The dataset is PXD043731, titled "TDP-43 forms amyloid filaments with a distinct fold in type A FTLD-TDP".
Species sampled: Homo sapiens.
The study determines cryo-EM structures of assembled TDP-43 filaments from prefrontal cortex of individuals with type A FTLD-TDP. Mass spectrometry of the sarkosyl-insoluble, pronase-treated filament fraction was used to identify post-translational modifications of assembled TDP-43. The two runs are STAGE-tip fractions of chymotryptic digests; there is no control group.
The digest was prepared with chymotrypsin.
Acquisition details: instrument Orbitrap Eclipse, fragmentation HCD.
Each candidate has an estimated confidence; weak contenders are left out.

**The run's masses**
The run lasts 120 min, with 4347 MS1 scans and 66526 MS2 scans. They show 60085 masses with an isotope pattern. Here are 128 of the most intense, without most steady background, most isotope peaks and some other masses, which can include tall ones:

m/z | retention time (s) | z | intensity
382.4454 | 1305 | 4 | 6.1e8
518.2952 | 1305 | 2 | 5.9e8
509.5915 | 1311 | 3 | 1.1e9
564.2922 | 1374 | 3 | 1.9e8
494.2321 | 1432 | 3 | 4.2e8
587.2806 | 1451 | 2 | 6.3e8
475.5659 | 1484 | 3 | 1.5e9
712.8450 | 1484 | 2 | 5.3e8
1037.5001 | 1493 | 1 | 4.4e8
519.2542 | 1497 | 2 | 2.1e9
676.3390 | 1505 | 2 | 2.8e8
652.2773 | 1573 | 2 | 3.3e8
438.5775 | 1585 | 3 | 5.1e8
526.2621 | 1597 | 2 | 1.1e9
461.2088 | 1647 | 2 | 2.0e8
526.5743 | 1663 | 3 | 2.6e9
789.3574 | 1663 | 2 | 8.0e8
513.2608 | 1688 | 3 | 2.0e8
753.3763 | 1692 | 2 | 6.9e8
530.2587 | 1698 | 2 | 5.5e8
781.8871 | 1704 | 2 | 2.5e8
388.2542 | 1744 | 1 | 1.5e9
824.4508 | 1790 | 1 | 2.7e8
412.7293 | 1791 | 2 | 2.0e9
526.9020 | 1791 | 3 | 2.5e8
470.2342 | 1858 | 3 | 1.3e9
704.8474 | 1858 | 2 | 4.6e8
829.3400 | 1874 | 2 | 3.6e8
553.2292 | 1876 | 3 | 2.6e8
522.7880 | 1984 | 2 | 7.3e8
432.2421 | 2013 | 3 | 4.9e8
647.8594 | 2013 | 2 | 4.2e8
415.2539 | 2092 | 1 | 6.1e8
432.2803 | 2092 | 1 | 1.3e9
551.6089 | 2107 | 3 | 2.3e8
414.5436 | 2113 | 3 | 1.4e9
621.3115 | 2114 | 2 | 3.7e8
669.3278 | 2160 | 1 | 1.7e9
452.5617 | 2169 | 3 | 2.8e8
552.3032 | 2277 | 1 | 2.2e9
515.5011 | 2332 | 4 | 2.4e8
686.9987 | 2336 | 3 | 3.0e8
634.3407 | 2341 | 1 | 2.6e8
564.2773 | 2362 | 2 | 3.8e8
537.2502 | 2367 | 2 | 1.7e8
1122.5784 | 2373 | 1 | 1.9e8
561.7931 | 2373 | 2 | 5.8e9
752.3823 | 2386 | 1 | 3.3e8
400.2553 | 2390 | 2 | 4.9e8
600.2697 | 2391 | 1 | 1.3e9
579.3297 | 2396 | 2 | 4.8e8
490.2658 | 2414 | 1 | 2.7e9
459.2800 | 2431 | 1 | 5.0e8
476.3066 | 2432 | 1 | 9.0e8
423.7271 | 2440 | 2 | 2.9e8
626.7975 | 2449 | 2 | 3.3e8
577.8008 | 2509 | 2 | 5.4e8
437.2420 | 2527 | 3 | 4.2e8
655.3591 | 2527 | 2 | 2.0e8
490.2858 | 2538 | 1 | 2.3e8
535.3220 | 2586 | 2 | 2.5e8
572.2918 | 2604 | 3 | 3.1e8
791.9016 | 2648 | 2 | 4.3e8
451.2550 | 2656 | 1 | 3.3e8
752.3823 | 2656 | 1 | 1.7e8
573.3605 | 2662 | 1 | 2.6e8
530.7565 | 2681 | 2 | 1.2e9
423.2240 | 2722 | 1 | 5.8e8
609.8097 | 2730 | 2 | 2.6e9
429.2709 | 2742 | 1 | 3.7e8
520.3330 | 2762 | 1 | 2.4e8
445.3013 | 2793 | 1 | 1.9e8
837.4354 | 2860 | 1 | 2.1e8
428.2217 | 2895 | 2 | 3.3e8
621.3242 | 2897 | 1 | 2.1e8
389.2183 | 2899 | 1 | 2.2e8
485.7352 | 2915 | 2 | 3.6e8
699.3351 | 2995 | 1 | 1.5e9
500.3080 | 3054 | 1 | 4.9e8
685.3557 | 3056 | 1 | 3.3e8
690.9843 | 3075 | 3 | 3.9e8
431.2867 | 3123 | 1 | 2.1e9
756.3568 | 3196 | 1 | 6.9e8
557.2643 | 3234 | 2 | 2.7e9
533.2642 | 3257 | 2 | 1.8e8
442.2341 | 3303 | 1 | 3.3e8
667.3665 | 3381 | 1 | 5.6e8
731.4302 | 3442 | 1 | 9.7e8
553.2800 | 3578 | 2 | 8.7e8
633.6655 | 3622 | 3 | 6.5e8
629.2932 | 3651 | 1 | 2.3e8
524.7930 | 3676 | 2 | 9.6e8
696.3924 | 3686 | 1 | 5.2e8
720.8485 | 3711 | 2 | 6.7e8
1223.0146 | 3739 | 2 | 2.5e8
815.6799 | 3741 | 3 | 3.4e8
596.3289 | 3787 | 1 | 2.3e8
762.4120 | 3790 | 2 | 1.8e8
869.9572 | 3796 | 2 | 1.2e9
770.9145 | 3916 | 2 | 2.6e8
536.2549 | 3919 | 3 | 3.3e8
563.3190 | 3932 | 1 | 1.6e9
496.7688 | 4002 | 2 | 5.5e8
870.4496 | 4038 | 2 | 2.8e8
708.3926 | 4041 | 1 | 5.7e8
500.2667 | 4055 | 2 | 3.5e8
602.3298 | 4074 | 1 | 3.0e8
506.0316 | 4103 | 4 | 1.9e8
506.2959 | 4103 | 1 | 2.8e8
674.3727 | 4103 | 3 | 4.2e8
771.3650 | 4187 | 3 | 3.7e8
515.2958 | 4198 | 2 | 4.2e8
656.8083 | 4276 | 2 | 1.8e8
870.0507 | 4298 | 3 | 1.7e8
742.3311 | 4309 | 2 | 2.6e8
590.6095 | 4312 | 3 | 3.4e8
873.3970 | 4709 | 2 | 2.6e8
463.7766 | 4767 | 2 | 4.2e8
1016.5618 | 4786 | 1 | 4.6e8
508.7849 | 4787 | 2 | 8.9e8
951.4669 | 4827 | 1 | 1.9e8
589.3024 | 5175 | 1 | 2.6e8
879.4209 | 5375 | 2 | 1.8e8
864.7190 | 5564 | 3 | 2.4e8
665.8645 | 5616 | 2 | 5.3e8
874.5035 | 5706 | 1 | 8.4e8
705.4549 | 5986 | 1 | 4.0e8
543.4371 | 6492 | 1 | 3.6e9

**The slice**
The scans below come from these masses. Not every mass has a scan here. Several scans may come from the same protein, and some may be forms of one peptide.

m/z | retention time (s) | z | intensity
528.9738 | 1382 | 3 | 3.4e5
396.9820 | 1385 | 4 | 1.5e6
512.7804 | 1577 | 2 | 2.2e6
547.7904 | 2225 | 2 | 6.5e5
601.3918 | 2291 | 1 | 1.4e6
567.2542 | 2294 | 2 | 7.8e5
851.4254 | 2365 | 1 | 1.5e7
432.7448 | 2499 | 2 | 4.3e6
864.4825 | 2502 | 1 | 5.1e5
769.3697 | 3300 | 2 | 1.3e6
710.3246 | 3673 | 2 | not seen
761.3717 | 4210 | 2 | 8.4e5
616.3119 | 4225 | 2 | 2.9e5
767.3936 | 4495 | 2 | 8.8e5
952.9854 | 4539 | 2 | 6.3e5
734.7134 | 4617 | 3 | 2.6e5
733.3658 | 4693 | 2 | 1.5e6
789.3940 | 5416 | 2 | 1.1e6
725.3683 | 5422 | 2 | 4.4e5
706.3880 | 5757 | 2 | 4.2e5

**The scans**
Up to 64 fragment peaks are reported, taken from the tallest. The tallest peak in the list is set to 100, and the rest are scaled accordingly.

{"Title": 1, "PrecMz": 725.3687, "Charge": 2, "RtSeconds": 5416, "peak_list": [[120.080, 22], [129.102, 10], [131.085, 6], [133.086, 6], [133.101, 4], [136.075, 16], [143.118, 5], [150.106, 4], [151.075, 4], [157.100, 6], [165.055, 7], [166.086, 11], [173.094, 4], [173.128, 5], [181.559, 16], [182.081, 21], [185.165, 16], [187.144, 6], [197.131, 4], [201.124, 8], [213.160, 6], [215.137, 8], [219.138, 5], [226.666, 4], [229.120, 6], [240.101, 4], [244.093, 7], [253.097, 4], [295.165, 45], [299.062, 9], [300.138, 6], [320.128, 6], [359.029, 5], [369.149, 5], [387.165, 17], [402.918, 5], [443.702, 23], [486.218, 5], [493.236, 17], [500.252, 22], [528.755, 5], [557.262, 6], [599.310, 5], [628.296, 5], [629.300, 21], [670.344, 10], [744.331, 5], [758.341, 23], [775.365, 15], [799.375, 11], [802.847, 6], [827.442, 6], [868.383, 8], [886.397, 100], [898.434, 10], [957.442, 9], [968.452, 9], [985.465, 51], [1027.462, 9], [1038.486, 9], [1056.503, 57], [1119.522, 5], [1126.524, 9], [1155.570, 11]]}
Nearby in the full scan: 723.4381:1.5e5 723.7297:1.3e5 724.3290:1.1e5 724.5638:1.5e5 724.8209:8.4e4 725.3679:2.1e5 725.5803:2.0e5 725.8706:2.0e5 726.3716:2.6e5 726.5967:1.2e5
Ions assigned:
mz,ion
136.08,Y immonium
157.10,a2
182.08,y1
185.17,VI-CO internal
213.16,VI internal
295.17,y2
300.14,PMA internal
387.17,b4
486.22,EEQV internal
500.25,b5
629.30,b6
758.34,b7
868.38,b8-H2O
886.40,b8
985.47,b9
1038.49,b10-H2O
1056.50,b10
1155.57,b11
Peptide candidates:
1) SPMAIEEQVAVIY - 0.98
Protein: ATP synthase F(1) complex subunit alpha, mitochondrial (ATP5F1A, P25705)

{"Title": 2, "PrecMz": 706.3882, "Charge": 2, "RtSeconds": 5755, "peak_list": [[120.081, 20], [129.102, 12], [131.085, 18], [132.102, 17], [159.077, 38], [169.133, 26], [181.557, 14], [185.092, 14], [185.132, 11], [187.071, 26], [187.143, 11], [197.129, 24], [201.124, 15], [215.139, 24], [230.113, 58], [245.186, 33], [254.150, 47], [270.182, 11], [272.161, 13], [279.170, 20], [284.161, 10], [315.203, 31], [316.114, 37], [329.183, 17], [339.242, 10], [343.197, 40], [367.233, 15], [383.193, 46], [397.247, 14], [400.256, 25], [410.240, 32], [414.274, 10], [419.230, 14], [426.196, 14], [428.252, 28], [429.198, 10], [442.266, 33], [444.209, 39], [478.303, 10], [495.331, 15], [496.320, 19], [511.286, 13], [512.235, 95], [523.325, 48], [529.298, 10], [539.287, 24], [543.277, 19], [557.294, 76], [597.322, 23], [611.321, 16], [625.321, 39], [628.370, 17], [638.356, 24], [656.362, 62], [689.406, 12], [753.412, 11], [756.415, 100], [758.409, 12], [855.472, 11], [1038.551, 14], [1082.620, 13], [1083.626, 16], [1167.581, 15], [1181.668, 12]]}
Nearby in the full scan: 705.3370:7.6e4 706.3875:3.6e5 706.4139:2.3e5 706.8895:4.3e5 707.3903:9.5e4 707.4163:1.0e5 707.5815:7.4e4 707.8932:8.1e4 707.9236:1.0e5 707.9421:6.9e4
Ions assigned:
mz,ion
132.10,y1
159.08,b2
230.11,b3
245.19,y2
254.15,PVG internal
315.20,a4
316.11,GEE internal
343.20,b4
383.19,PVGE internal
414.27,a5
429.20,GEEL internal
442.27,b5
512.24,PVGEE internal
529.30,a6
539.29,b6-H2O
557.29,b6
625.32,PVGEEL internal
628.37,a7
638.36,b7-H2O
656.36,b7
753.41,b8
756.42,y7
855.47,y8
1038.55,b11
1167.58,b12
Peptide candidates:
1) TGAIVDVPVGEELL - 0.99
Protein: ATP synthase F(1) complex subunit alpha, mitochondrial (ATP5F1A, P25705)

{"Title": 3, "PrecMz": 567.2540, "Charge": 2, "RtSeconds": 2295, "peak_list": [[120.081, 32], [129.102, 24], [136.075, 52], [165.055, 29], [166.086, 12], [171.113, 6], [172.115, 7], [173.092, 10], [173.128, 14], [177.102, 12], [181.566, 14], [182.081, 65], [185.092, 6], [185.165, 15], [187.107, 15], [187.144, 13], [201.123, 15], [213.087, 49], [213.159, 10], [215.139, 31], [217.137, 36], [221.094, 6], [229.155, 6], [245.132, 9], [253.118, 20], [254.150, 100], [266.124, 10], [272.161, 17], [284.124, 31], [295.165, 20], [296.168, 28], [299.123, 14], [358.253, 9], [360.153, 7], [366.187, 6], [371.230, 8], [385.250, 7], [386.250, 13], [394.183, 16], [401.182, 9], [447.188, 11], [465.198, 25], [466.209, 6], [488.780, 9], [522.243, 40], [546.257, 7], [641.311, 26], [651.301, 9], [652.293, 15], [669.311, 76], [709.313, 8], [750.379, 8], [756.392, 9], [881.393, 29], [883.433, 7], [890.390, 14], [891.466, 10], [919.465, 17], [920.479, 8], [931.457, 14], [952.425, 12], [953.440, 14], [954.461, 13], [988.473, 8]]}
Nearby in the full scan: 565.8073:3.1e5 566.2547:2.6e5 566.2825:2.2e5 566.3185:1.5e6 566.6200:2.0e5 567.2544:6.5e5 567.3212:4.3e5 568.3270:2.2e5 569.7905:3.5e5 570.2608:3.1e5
Ions assigned:
mz,ion
120.08,F immonium
136.08,Y immonium
182.08,y1
253.12,y2
266.12,b3
284.12,PDA internal
360.15,FPD internal
366.19,a5
394.18,b5
447.19,y4-H2O
465.20,y4
522.24,b6
641.31,a7
651.30,b7-H2O
669.31,b7
881.39,b9
952.43,b10
Peptide candidates:
1) GAHGAQFPDAY - 0.99
Protein: Transmembrane protein 256 (TMEM256, Q8N2U0)

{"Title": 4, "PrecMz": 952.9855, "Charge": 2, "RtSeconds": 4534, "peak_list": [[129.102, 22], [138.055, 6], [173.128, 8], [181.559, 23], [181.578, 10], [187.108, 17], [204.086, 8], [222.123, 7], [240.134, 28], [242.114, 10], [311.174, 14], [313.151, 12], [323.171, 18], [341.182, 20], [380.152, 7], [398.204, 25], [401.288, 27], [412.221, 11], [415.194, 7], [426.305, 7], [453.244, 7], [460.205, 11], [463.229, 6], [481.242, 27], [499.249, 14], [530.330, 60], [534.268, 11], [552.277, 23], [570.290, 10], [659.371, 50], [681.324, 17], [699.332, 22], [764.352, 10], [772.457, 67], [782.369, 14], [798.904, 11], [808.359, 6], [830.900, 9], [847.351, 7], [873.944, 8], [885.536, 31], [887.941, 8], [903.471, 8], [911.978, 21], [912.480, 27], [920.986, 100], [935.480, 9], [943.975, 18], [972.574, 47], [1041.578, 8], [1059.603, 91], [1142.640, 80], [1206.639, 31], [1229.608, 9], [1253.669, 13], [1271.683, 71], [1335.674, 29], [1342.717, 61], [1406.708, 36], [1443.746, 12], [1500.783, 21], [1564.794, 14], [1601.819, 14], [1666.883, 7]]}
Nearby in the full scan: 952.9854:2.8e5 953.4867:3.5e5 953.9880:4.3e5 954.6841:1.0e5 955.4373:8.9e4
Ions assigned:
mz,ion
222.12,b2-H2O
240.13,b2
323.17,b3-H2O
341.18,b3
398.20,b4
401.29,y3
415.19,EER internal
481.24,b5-H2O
499.25,b5
530.33,y4
552.28,b6-H2O
570.29,b6
659.37,y5
681.32,b7-H2O
699.33,b7
772.46,y6
782.37,b8-CH4SO
830.90,b15++
885.54,y7
920.99,p-CH4SO++
943.98,p-H2O++
972.57,y8
1059.60,y9
1142.64,y10-CH4SO
1206.64,y10
1271.68,y11-CH4SO
1335.67,y11
1342.72,y12-CH4SO
1406.71,y12
1500.78,y14-CH4SO
1564.79,y14
Peptide candidates:
1) [-17.0265]-QKTGTAEM[+15.9949]SSILEERIL - 0.99
Protein: ATP synthase F(1) complex subunit alpha, mitochondrial (ATP5F1A, P25705)

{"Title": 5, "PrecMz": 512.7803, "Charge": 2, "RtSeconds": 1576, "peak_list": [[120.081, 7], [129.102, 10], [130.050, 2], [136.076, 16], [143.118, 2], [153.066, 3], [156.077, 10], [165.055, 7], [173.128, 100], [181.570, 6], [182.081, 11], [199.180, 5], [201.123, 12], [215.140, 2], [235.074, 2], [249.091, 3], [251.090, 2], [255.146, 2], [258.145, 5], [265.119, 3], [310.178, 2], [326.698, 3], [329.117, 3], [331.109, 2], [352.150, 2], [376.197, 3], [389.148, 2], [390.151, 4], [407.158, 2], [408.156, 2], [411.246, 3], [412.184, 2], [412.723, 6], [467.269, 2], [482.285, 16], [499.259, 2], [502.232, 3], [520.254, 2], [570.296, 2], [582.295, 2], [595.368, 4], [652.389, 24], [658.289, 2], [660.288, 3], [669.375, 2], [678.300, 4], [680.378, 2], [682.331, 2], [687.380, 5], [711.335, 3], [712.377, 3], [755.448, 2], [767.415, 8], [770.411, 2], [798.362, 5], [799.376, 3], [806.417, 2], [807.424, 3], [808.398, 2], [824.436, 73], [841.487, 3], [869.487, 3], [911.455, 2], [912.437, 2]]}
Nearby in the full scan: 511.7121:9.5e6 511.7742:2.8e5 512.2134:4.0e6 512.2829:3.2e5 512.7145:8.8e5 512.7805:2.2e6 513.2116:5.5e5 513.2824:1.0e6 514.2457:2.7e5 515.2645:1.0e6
Ions assigned:
mz,ion
156.08,y1
173.13,a2
201.12,b2
255.15,y2
258.15,b3
326.70,y6++
411.25,y3
412.18,b5-H2O
412.72,y8++
482.29,y4
595.37,y5
652.39,y6
767.42,y7
770.41,b8
824.44,y8
841.49,a9
869.49,b9
Peptide candidates:
1) SIGDGIARVH - 0.99
Protein: ATP synthase F(1) complex subunit alpha, mitochondrial (ATP5F1A, P25705)

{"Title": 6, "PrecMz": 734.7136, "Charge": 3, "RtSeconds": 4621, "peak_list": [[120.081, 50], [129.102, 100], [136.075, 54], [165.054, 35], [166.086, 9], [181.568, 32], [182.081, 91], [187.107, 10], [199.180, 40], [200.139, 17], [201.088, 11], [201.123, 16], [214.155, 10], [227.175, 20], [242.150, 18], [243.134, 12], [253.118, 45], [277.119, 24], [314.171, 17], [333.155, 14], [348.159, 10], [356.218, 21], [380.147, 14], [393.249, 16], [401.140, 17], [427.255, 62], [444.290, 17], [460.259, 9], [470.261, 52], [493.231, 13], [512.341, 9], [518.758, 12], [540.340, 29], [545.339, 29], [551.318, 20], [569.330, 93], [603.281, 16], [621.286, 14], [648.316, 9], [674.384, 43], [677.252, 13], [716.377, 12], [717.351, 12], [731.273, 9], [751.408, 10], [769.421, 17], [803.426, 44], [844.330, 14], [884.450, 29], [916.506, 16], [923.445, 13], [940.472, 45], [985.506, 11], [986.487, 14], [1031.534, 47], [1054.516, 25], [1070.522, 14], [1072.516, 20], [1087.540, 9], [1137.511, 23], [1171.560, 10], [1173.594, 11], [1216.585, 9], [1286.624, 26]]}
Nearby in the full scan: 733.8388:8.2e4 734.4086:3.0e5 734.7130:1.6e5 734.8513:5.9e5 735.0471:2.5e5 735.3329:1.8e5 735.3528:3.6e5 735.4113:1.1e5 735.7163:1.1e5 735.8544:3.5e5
Ions assigned:
mz,ion
242.15,LGA internal
444.29,y4
545.34,y5
674.38,y6
717.35,y13++
751.41,b7-H2O
769.42,b7
803.43,y7
884.45,b8
916.51,y8
985.51,b9
986.49,b18++
1031.53,y9
1054.52,b10-H2O
1072.52,b10
1286.62,b12
Peptide candidates:
1) EERILGADTSVDLEETGRVL - 0.99
Protein: ATP synthase F(1) complex subunit alpha, mitochondrial (ATP5F1A, P25705)

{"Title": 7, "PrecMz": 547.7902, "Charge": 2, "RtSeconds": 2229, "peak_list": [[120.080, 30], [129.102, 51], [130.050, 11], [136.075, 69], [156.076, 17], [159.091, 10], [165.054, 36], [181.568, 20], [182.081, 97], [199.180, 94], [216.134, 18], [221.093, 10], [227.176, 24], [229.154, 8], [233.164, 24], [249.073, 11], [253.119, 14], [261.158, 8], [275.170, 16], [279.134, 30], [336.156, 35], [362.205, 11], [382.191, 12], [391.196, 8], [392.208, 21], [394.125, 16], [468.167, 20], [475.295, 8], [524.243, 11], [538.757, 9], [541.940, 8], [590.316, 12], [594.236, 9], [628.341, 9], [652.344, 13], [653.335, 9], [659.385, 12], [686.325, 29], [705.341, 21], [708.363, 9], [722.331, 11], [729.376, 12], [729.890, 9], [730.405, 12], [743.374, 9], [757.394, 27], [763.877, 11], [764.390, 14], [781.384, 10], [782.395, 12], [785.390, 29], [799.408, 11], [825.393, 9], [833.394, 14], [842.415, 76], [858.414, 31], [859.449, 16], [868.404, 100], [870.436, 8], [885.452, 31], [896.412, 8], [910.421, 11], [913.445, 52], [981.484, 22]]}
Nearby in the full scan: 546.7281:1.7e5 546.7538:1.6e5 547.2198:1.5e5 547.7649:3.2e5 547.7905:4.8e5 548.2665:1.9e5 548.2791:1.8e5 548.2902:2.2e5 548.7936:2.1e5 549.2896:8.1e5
Ions assigned:
mz,ion
130.05,y1-NH3
136.08,Y immonium
199.18,a2
227.18,b2
275.17,y2
362.21,y3
394.13,YDD internal
475.30,y4
590.32,y5
705.34,y6
868.40,y7
981.48,y8
Peptide candidates:
1) IIYDDLSKQ - 0.99
Protein: ATP synthase F(1) complex subunit alpha, mitochondrial (ATP5F1A, P25705)

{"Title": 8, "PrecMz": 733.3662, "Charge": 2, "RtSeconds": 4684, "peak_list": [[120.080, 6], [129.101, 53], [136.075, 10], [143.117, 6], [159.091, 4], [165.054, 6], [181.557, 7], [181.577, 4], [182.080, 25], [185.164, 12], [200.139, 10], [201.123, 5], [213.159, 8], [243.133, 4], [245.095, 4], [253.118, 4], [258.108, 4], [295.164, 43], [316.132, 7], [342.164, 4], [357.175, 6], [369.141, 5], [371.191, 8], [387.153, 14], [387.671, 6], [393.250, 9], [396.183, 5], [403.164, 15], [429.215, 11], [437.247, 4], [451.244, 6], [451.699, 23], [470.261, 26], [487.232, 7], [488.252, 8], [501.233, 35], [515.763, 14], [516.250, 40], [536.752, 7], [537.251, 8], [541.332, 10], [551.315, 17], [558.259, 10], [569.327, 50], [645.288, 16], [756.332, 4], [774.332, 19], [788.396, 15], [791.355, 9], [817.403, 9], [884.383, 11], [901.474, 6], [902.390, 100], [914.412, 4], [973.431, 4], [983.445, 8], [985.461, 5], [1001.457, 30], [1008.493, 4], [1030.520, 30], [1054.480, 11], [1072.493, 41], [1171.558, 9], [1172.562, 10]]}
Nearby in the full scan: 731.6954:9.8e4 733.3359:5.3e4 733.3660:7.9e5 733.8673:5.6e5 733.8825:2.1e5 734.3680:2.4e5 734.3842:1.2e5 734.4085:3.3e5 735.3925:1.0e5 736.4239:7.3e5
Compared with scan 1, this peptide measures about 16.00 Da heavier. Recurring here: scan 1's y1 and y2. Moved by the same mass: scan 1's b4 to 403.16, b5 to 516.25, b6 to 645.29, b7 to 774.33, b8 to 902.39.
Ions assigned:
mz,ion
136.08,Y immonium
182.08,y1
185.16,VI-CO internal
213.16,VI internal
243.13,IE internal
245.10,PM[+15.9949] internal
258.11,EQ internal
295.16,y2
316.13,PM[+15.9949]A internal
357.18,EQV internal
369.14,EEQ-H2O internal
387.15,EEQ internal
403.16,b4
429.22,PM[+15.9949]AI internal
488.25,a5
516.25,b5
558.26,PM[+15.9949]AIE internal
645.29,b6
774.33,b7
884.38,b8-H2O
902.39,b8
983.45,b9-H2O
1001.46,b9
1008.49,b10-CH4SO
1054.48,b10-H2O
1072.49,b10
1171.56,b11
1172.56,b11 isotope
Peptide candidates:
1) SPM[+15.9949]AIEEQVAVIY - 0.98
Protein: ATP synthase F(1) complex subunit alpha, mitochondrial (ATP5F1A, P25705)

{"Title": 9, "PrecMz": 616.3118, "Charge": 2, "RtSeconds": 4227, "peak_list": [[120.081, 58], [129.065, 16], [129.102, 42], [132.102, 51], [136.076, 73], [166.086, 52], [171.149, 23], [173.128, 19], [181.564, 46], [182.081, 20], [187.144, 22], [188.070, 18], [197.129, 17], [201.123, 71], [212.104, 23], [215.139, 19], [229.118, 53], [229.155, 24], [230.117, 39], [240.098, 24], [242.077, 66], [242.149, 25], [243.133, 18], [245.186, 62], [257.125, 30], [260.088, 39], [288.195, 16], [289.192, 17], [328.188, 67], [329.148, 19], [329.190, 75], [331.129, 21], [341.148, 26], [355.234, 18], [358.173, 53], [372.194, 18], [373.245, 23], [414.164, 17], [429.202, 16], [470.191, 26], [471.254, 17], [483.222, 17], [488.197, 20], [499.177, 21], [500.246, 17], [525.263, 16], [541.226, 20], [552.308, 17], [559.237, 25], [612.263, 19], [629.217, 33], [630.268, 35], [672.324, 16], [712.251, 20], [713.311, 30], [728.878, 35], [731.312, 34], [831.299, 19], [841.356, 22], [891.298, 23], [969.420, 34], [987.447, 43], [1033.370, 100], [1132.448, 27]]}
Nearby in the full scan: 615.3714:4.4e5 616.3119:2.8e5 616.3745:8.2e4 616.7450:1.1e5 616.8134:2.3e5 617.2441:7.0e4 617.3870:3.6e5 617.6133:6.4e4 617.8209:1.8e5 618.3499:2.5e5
Ions assigned:
mz,ion
132.10,y1
242.08,b3-H2O
245.19,y2
260.09,b3
355.23,y3-H2O
358.17,TQQ internal
373.25,y3
470.19,b5-H2O
471.25,TQQL internal
488.20,b5
541.23,b6-H2O
559.24,b6
612.26,b7-H2O
630.27,b7
713.31,b8-H2O
731.31,b8
841.36,b9-H2O
969.42,b10-H2O
987.45,b10
Peptide candidates:
1) GSDLDAATQQLL - 0.99
Protein: ATP synthase F(1) complex subunit alpha, mitochondrial (ATP5F1A, P25705)

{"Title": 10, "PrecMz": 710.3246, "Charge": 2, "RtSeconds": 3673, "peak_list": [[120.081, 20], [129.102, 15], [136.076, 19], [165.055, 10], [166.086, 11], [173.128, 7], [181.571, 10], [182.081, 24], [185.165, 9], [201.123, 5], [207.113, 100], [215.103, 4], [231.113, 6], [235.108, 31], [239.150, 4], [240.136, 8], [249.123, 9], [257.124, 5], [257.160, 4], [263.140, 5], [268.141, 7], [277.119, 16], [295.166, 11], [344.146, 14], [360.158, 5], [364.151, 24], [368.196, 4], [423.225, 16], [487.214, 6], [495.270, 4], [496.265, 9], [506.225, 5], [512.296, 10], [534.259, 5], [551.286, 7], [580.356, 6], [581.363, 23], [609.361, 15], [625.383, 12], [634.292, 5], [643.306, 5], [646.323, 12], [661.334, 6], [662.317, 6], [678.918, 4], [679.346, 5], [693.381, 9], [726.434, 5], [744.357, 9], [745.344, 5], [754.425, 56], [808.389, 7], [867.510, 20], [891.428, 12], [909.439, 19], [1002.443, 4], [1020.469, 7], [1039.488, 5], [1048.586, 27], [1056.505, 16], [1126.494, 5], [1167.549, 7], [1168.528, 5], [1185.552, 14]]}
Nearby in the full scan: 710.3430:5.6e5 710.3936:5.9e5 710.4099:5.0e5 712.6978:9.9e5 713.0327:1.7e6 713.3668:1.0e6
Ions assigned:
mz,ion
120.08,F immonium
166.09,y1
207.11,a2
231.11,FT-H2O internal
235.11,b2
249.12,FT internal
257.12,QQ internal
257.16,QK internal
277.12,y2-H2O
364.15,b3
423.23,y3
487.21,TEQQ internal
506.23,FTEQ internal
534.26,y4-NH3
551.29,y4
661.33,y5-H2O
662.32,y5-NH3
679.35,y5
808.39,y6
891.43,y7-H2O
909.44,y7
1039.49,y8-NH3
1056.51,y8
1167.55,y9-H2O
1168.53,y9-NH3
1185.55,y9
Peptide candidates:
1) SFEFTEQQKEF - 0.99
Protein: Medium-chain specific acyl-CoA dehydrogenase, mitochondrial (ACADM, P11310)

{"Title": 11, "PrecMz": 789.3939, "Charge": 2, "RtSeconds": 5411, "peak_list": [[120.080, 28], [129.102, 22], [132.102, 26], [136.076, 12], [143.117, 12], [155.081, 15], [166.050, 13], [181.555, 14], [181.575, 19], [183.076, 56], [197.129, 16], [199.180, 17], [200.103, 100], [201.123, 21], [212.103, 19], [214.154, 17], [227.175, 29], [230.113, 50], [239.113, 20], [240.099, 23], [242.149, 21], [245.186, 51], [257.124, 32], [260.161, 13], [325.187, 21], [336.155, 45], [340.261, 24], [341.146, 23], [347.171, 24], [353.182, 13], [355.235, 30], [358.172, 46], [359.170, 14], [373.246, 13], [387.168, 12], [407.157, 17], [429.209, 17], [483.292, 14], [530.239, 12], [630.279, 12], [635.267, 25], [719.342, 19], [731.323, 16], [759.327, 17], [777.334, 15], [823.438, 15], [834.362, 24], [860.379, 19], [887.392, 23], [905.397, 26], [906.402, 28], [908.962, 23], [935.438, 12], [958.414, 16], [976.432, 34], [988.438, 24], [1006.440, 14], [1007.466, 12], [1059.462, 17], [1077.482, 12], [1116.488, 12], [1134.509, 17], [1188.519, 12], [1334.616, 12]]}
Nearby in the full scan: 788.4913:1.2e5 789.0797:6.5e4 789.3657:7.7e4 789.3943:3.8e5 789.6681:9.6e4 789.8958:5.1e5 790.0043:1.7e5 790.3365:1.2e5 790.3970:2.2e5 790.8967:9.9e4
Relative to scan 9, the neutral mass is about 346.16 Da heavier. The peaks in common include scan 9's y1, y2 and y3. Shifted by that mass: that scan's b5 to 834.36 (b8 here), b6 to 905.40 (b9 here), b7 to 976.43 (b10 here), b8 to 1077.48 (b11 here).
Ions assigned:
mz,ion
120.08,F immonium
132.10,y1
183.08,b2-NH3
200.10,b2
227.18,y2-H2O
245.19,y2
347.17,b3
355.24,y3-H2O
358.17,TQQ internal
373.25,y3
387.17,b4-NH3
407.16,FGSD internal
429.21,ATQQ internal
483.29,y4-H2O
719.34,b7
834.36,b8
887.39,b9-H2O
905.40,b9
906.40,b9 isotope
976.43,b10
1077.48,b11
1188.52,b12-NH3
Peptide candidates:
1) AQFGSDLDAATQQLL - 0.99
Protein: ATP synthase F(1) complex subunit alpha, mitochondrial (ATP5F1A, P25705)

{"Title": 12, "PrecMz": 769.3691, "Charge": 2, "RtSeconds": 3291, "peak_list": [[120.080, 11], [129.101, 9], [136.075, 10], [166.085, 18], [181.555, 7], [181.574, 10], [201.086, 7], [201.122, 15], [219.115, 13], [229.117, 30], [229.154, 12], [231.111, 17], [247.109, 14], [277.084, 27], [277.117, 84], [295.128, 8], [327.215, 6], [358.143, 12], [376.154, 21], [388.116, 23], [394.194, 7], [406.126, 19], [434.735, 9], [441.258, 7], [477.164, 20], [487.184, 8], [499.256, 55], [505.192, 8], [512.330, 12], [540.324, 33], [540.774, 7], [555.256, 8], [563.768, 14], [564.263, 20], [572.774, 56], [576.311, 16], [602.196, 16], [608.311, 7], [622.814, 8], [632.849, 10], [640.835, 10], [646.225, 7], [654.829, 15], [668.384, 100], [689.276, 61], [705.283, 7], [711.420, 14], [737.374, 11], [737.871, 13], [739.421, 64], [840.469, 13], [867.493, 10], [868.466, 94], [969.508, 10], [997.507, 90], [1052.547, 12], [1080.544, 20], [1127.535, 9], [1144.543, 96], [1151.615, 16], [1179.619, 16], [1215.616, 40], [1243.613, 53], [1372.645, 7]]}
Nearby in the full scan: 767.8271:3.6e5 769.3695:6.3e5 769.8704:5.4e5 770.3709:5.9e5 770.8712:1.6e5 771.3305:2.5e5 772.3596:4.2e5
Ions assigned:
mz,ion
120.08,F immonium
166.09,y1
201.09,AE internal
201.12,VE-CO internal
219.12,M[+15.9949]V-CO internal
229.12,VE internal
247.11,M[+15.9949]V internal
277.08,EM[+15.9949] internal
277.12,y2-H2O
295.13,y2
327.22,b3
358.14,EM[+15.9949]V-H2O internal
376.15,EM[+15.9949]V internal
388.12,EEM[+15.9949]-H2O internal
394.19,y3
406.13,EEM[+15.9949] internal
434.74,b8++
441.26,b4
477.16,AEEM[+15.9949] internal
499.26,b9++
512.33,a5
540.32,b5
563.77,b10-H2O++
564.26,b10-NH3++
572.77,b10++
668.38,b6
737.37,p-CH4SO++
737.87,p-CH4SO++ isotope
739.42,b7
840.47,a8
868.47,b8
969.51,a9
997.51,b9
1080.54,b10-CH4SO
1144.54,b10
1179.62,b11-CH4SO
1215.62,a11
1243.61,b11
1372.65,b12
Peptide candidates:
1) GLRNVQAEEM[+15.9949]VEF - 0.99
Protein: ATP synthase F(1) complex subunit alpha, mitochondrial (ATP5F1A, P25705)

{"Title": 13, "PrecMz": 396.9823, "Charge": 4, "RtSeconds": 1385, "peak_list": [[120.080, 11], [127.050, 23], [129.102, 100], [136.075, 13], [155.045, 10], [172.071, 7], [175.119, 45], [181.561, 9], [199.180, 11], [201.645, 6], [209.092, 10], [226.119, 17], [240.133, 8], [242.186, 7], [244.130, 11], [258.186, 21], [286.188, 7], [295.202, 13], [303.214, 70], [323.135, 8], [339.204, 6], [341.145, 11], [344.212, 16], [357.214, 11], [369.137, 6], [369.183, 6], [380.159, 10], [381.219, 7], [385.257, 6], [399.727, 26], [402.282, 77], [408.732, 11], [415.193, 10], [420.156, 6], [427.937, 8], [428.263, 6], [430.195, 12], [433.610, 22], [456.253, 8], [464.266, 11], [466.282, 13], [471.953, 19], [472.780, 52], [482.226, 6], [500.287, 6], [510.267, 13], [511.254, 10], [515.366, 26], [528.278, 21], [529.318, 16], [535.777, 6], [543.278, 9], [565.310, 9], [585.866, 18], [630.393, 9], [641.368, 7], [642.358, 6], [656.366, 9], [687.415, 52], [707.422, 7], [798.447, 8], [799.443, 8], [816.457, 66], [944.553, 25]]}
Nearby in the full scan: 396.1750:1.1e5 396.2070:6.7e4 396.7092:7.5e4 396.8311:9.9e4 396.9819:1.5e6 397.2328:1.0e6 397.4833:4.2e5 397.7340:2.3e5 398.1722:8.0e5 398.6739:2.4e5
Ions assigned:
mz,ion
155.05,b2-NH3
172.07,b2
175.12,y1
201.65,y3++
242.19,KL internal
244.13,DK internal
258.19,y4++
286.19,y2-NH3
303.21,y2
344.21,y6++
357.21,DKL internal
385.26,y3-NH3
399.73,y7-H2O++
402.28,y3
408.73,y7++
415.19,b4
430.20,KEGD internal
433.61,y11+++
464.27,y8-NH3++
471.95,y12+++
472.78,y8++
510.27,b5-H2O
511.25,b5-NH3
515.37,y4
528.28,b5
529.32,y9++
535.78,b10++
585.87,y10++
630.39,y5
641.37,b6
687.42,y6
707.42,y12++
798.45,y7-H2O
816.46,y7
944.55,y8
Peptide candidates:
1) GNDKLIKEGDIVKR - 0.99
Protein: ATP synthase F(1) complex subunit alpha, mitochondrial (ATP5F1A, P25705)

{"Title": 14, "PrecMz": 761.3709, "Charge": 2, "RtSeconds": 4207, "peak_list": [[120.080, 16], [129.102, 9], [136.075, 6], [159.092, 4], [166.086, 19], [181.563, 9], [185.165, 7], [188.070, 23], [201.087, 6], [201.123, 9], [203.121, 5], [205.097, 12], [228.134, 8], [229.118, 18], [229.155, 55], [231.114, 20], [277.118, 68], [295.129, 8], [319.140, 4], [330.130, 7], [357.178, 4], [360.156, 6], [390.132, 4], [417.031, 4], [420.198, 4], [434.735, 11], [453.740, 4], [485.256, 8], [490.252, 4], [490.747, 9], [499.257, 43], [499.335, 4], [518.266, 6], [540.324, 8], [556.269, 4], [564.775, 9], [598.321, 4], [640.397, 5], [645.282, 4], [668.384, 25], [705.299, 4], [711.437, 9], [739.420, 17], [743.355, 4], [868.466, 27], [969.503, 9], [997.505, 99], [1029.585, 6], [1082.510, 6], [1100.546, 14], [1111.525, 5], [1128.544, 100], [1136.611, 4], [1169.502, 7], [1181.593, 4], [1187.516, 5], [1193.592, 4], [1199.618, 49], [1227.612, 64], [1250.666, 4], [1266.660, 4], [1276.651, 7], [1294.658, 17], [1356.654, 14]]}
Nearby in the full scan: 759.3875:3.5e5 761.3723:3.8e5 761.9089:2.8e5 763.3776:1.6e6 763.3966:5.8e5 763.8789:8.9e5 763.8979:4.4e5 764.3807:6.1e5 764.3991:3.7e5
Compared with scan 12, the neutral mass is about 16.00 Da lighter. The peaks in common include scan 12's b6, b7, b8, b8++, b9, b9++, y1 and y2. Moved by the same mass, divided by the ion's charge: that scan's b10 to 1128.54, b10++ to 564.78, b11 to 1227.61, b12 to 1356.65.
Ions assigned:
mz,ion
120.08,F immonium
166.09,y1
201.09,AE internal
201.12,VE-CO internal
203.12,MV-CO internal
228.13,VQ internal
229.12,VE internal
231.11,MV internal
277.12,y2-H2O
295.13,y2
330.13,AEE internal
360.16,EMV internal
390.13,EEM internal
434.74,b8++
490.25,b9-H2O++
490.75,b9-NH3++
499.26,b9++
540.32,b5
556.27,b10-NH3++
564.78,b10++
668.38,b6
739.42,b7
868.47,b8
969.50,a9
997.51,b9
1100.55,a10
1111.53,b10-NH3
1128.54,b10
1199.62,a11
1227.61,b11
1356.65,b12
Peptide candidates:
1) GLRNVQAEEMVEF - 0.99
Protein: ATP synthase F(1) complex subunit alpha, mitochondrial (ATP5F1A, P25705)

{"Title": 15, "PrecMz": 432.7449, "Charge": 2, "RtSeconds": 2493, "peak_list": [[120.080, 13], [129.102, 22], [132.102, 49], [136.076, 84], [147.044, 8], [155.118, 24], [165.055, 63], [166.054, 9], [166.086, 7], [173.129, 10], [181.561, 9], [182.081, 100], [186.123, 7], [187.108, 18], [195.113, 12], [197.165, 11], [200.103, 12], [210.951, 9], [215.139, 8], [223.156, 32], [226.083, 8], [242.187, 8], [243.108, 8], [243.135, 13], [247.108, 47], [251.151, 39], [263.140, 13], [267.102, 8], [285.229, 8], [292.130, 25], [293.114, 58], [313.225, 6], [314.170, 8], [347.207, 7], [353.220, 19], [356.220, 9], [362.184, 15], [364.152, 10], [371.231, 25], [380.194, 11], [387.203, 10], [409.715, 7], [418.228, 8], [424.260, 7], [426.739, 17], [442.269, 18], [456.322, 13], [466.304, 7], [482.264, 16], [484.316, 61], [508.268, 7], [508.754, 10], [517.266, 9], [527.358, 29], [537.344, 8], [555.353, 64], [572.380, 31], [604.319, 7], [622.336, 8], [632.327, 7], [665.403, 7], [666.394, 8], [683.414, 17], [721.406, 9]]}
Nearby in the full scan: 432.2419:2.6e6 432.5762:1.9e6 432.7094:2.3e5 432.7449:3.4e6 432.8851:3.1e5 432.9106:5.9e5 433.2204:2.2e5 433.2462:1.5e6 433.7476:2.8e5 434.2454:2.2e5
Ions assigned:
mz,ion
136.08,Y immonium
182.08,y1
242.19,b2
292.13,y2-H2O
293.11,y2-NH3
314.17,ELA internal
353.22,b3-H2O
356.22,LEL internal
364.15,y3-NH3
371.23,b3
456.32,a4
466.30,b4-H2O
484.32,b4
527.36,a5
537.34,b5-H2O
555.35,b5
665.40,b6-H2O
683.41,b6
Peptide candidates:
1) KLELAQY - 0.99
Protein: ATP synthase F(1) complex subunit alpha, mitochondrial (ATP5F1A, P25705)

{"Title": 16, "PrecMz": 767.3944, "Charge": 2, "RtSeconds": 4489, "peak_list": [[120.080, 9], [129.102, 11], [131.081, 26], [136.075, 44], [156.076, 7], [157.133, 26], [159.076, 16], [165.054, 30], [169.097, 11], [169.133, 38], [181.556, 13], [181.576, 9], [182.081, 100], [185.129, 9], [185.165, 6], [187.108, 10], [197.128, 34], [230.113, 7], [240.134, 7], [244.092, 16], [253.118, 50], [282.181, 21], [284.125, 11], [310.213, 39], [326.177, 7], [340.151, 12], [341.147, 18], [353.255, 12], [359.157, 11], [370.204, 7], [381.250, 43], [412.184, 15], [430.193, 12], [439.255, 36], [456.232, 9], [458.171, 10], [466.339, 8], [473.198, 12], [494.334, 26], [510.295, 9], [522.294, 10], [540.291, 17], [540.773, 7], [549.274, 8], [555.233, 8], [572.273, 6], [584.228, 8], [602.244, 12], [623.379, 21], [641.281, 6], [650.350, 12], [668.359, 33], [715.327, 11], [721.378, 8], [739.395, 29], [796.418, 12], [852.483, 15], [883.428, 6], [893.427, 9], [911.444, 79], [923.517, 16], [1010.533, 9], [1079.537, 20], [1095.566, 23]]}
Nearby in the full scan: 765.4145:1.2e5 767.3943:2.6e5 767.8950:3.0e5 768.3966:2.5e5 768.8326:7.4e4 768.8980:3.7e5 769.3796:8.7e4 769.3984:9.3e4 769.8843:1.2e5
Ions assigned:
mz,ion
136.08,Y immonium
157.13,a2
182.08,y1
185.13,b2
244.09,AGD internal
253.12,y2
282.18,b3
310.21,LPV internal
340.15,y3
341.15,ETQ-H2O internal
353.26,a4
359.16,ETQ internal
381.25,b4
430.19,ETQA internal
439.26,PVIE internal
466.34,a5
494.33,b5
623.38,b6
668.36,PVIETQ internal
852.48,b8
923.52,b9
1095.57,b11
Peptide candidates:
1) ALPVIETQAGDVSAY - 0.99
Protein: ATP synthase F(1) complex subunit alpha, mitochondrial (ATP5F1A, P25705)

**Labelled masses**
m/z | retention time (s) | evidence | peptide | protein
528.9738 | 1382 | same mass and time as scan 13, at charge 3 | GNDKLIKEGDIVKR | ATP5F1A
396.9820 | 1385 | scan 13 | GNDKLIKEGDIVKR | ATP5F1A
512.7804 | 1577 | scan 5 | SIGDGIARVH | ATP5F1A
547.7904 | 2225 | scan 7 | IIYDDLSKQ | ATP5F1A
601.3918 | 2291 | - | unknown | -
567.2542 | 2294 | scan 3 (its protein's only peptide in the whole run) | GAHGAQFPDAY | TMEM256 (rests on one peptide)
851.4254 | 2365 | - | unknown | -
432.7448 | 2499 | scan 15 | KLELAQY | ATP5F1A
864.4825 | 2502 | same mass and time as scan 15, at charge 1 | KLELAQY | ATP5F1A
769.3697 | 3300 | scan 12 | GLRNVQAEEM[+15.9949]VEF | ATP5F1A
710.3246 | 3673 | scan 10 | SFEFTEQQKEF | ACADM
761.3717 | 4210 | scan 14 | GLRNVQAEEMVEF | ATP5F1A
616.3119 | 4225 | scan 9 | GSDLDAATQQLL | ATP5F1A
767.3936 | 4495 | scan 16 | ALPVIETQAGDVSAY | ATP5F1A
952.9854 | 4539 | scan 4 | [-17.0265]-QKTGTAEM[+15.9949]SSILEERIL | ATP5F1A
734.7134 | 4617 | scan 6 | EERILGADTSVDLEETGRVL | ATP5F1A
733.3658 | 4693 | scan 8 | SPM[+15.9949]AIEEQVAVIY | ATP5F1A
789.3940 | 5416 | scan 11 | AQFGSDLDAATQQLL | ATP5F1A
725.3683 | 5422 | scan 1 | SPMAIEEQVAVIY | ATP5F1A
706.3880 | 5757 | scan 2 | TGAIVDVPVGEELL | ATP5F1A

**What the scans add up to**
- Scans 1, 2, 4, 5, 6, 7, 8, 9, 11, 12, 13, 14, 15 and 16: 12 peptides of ATP synthase F(1) complex subunit alpha, mitochondrial (ATP5F1A, P25705). These scans cover residues 44-98, 120-147, 309-317, 366-380, 434-440, 447-461 and 477-489 of its 553 residues.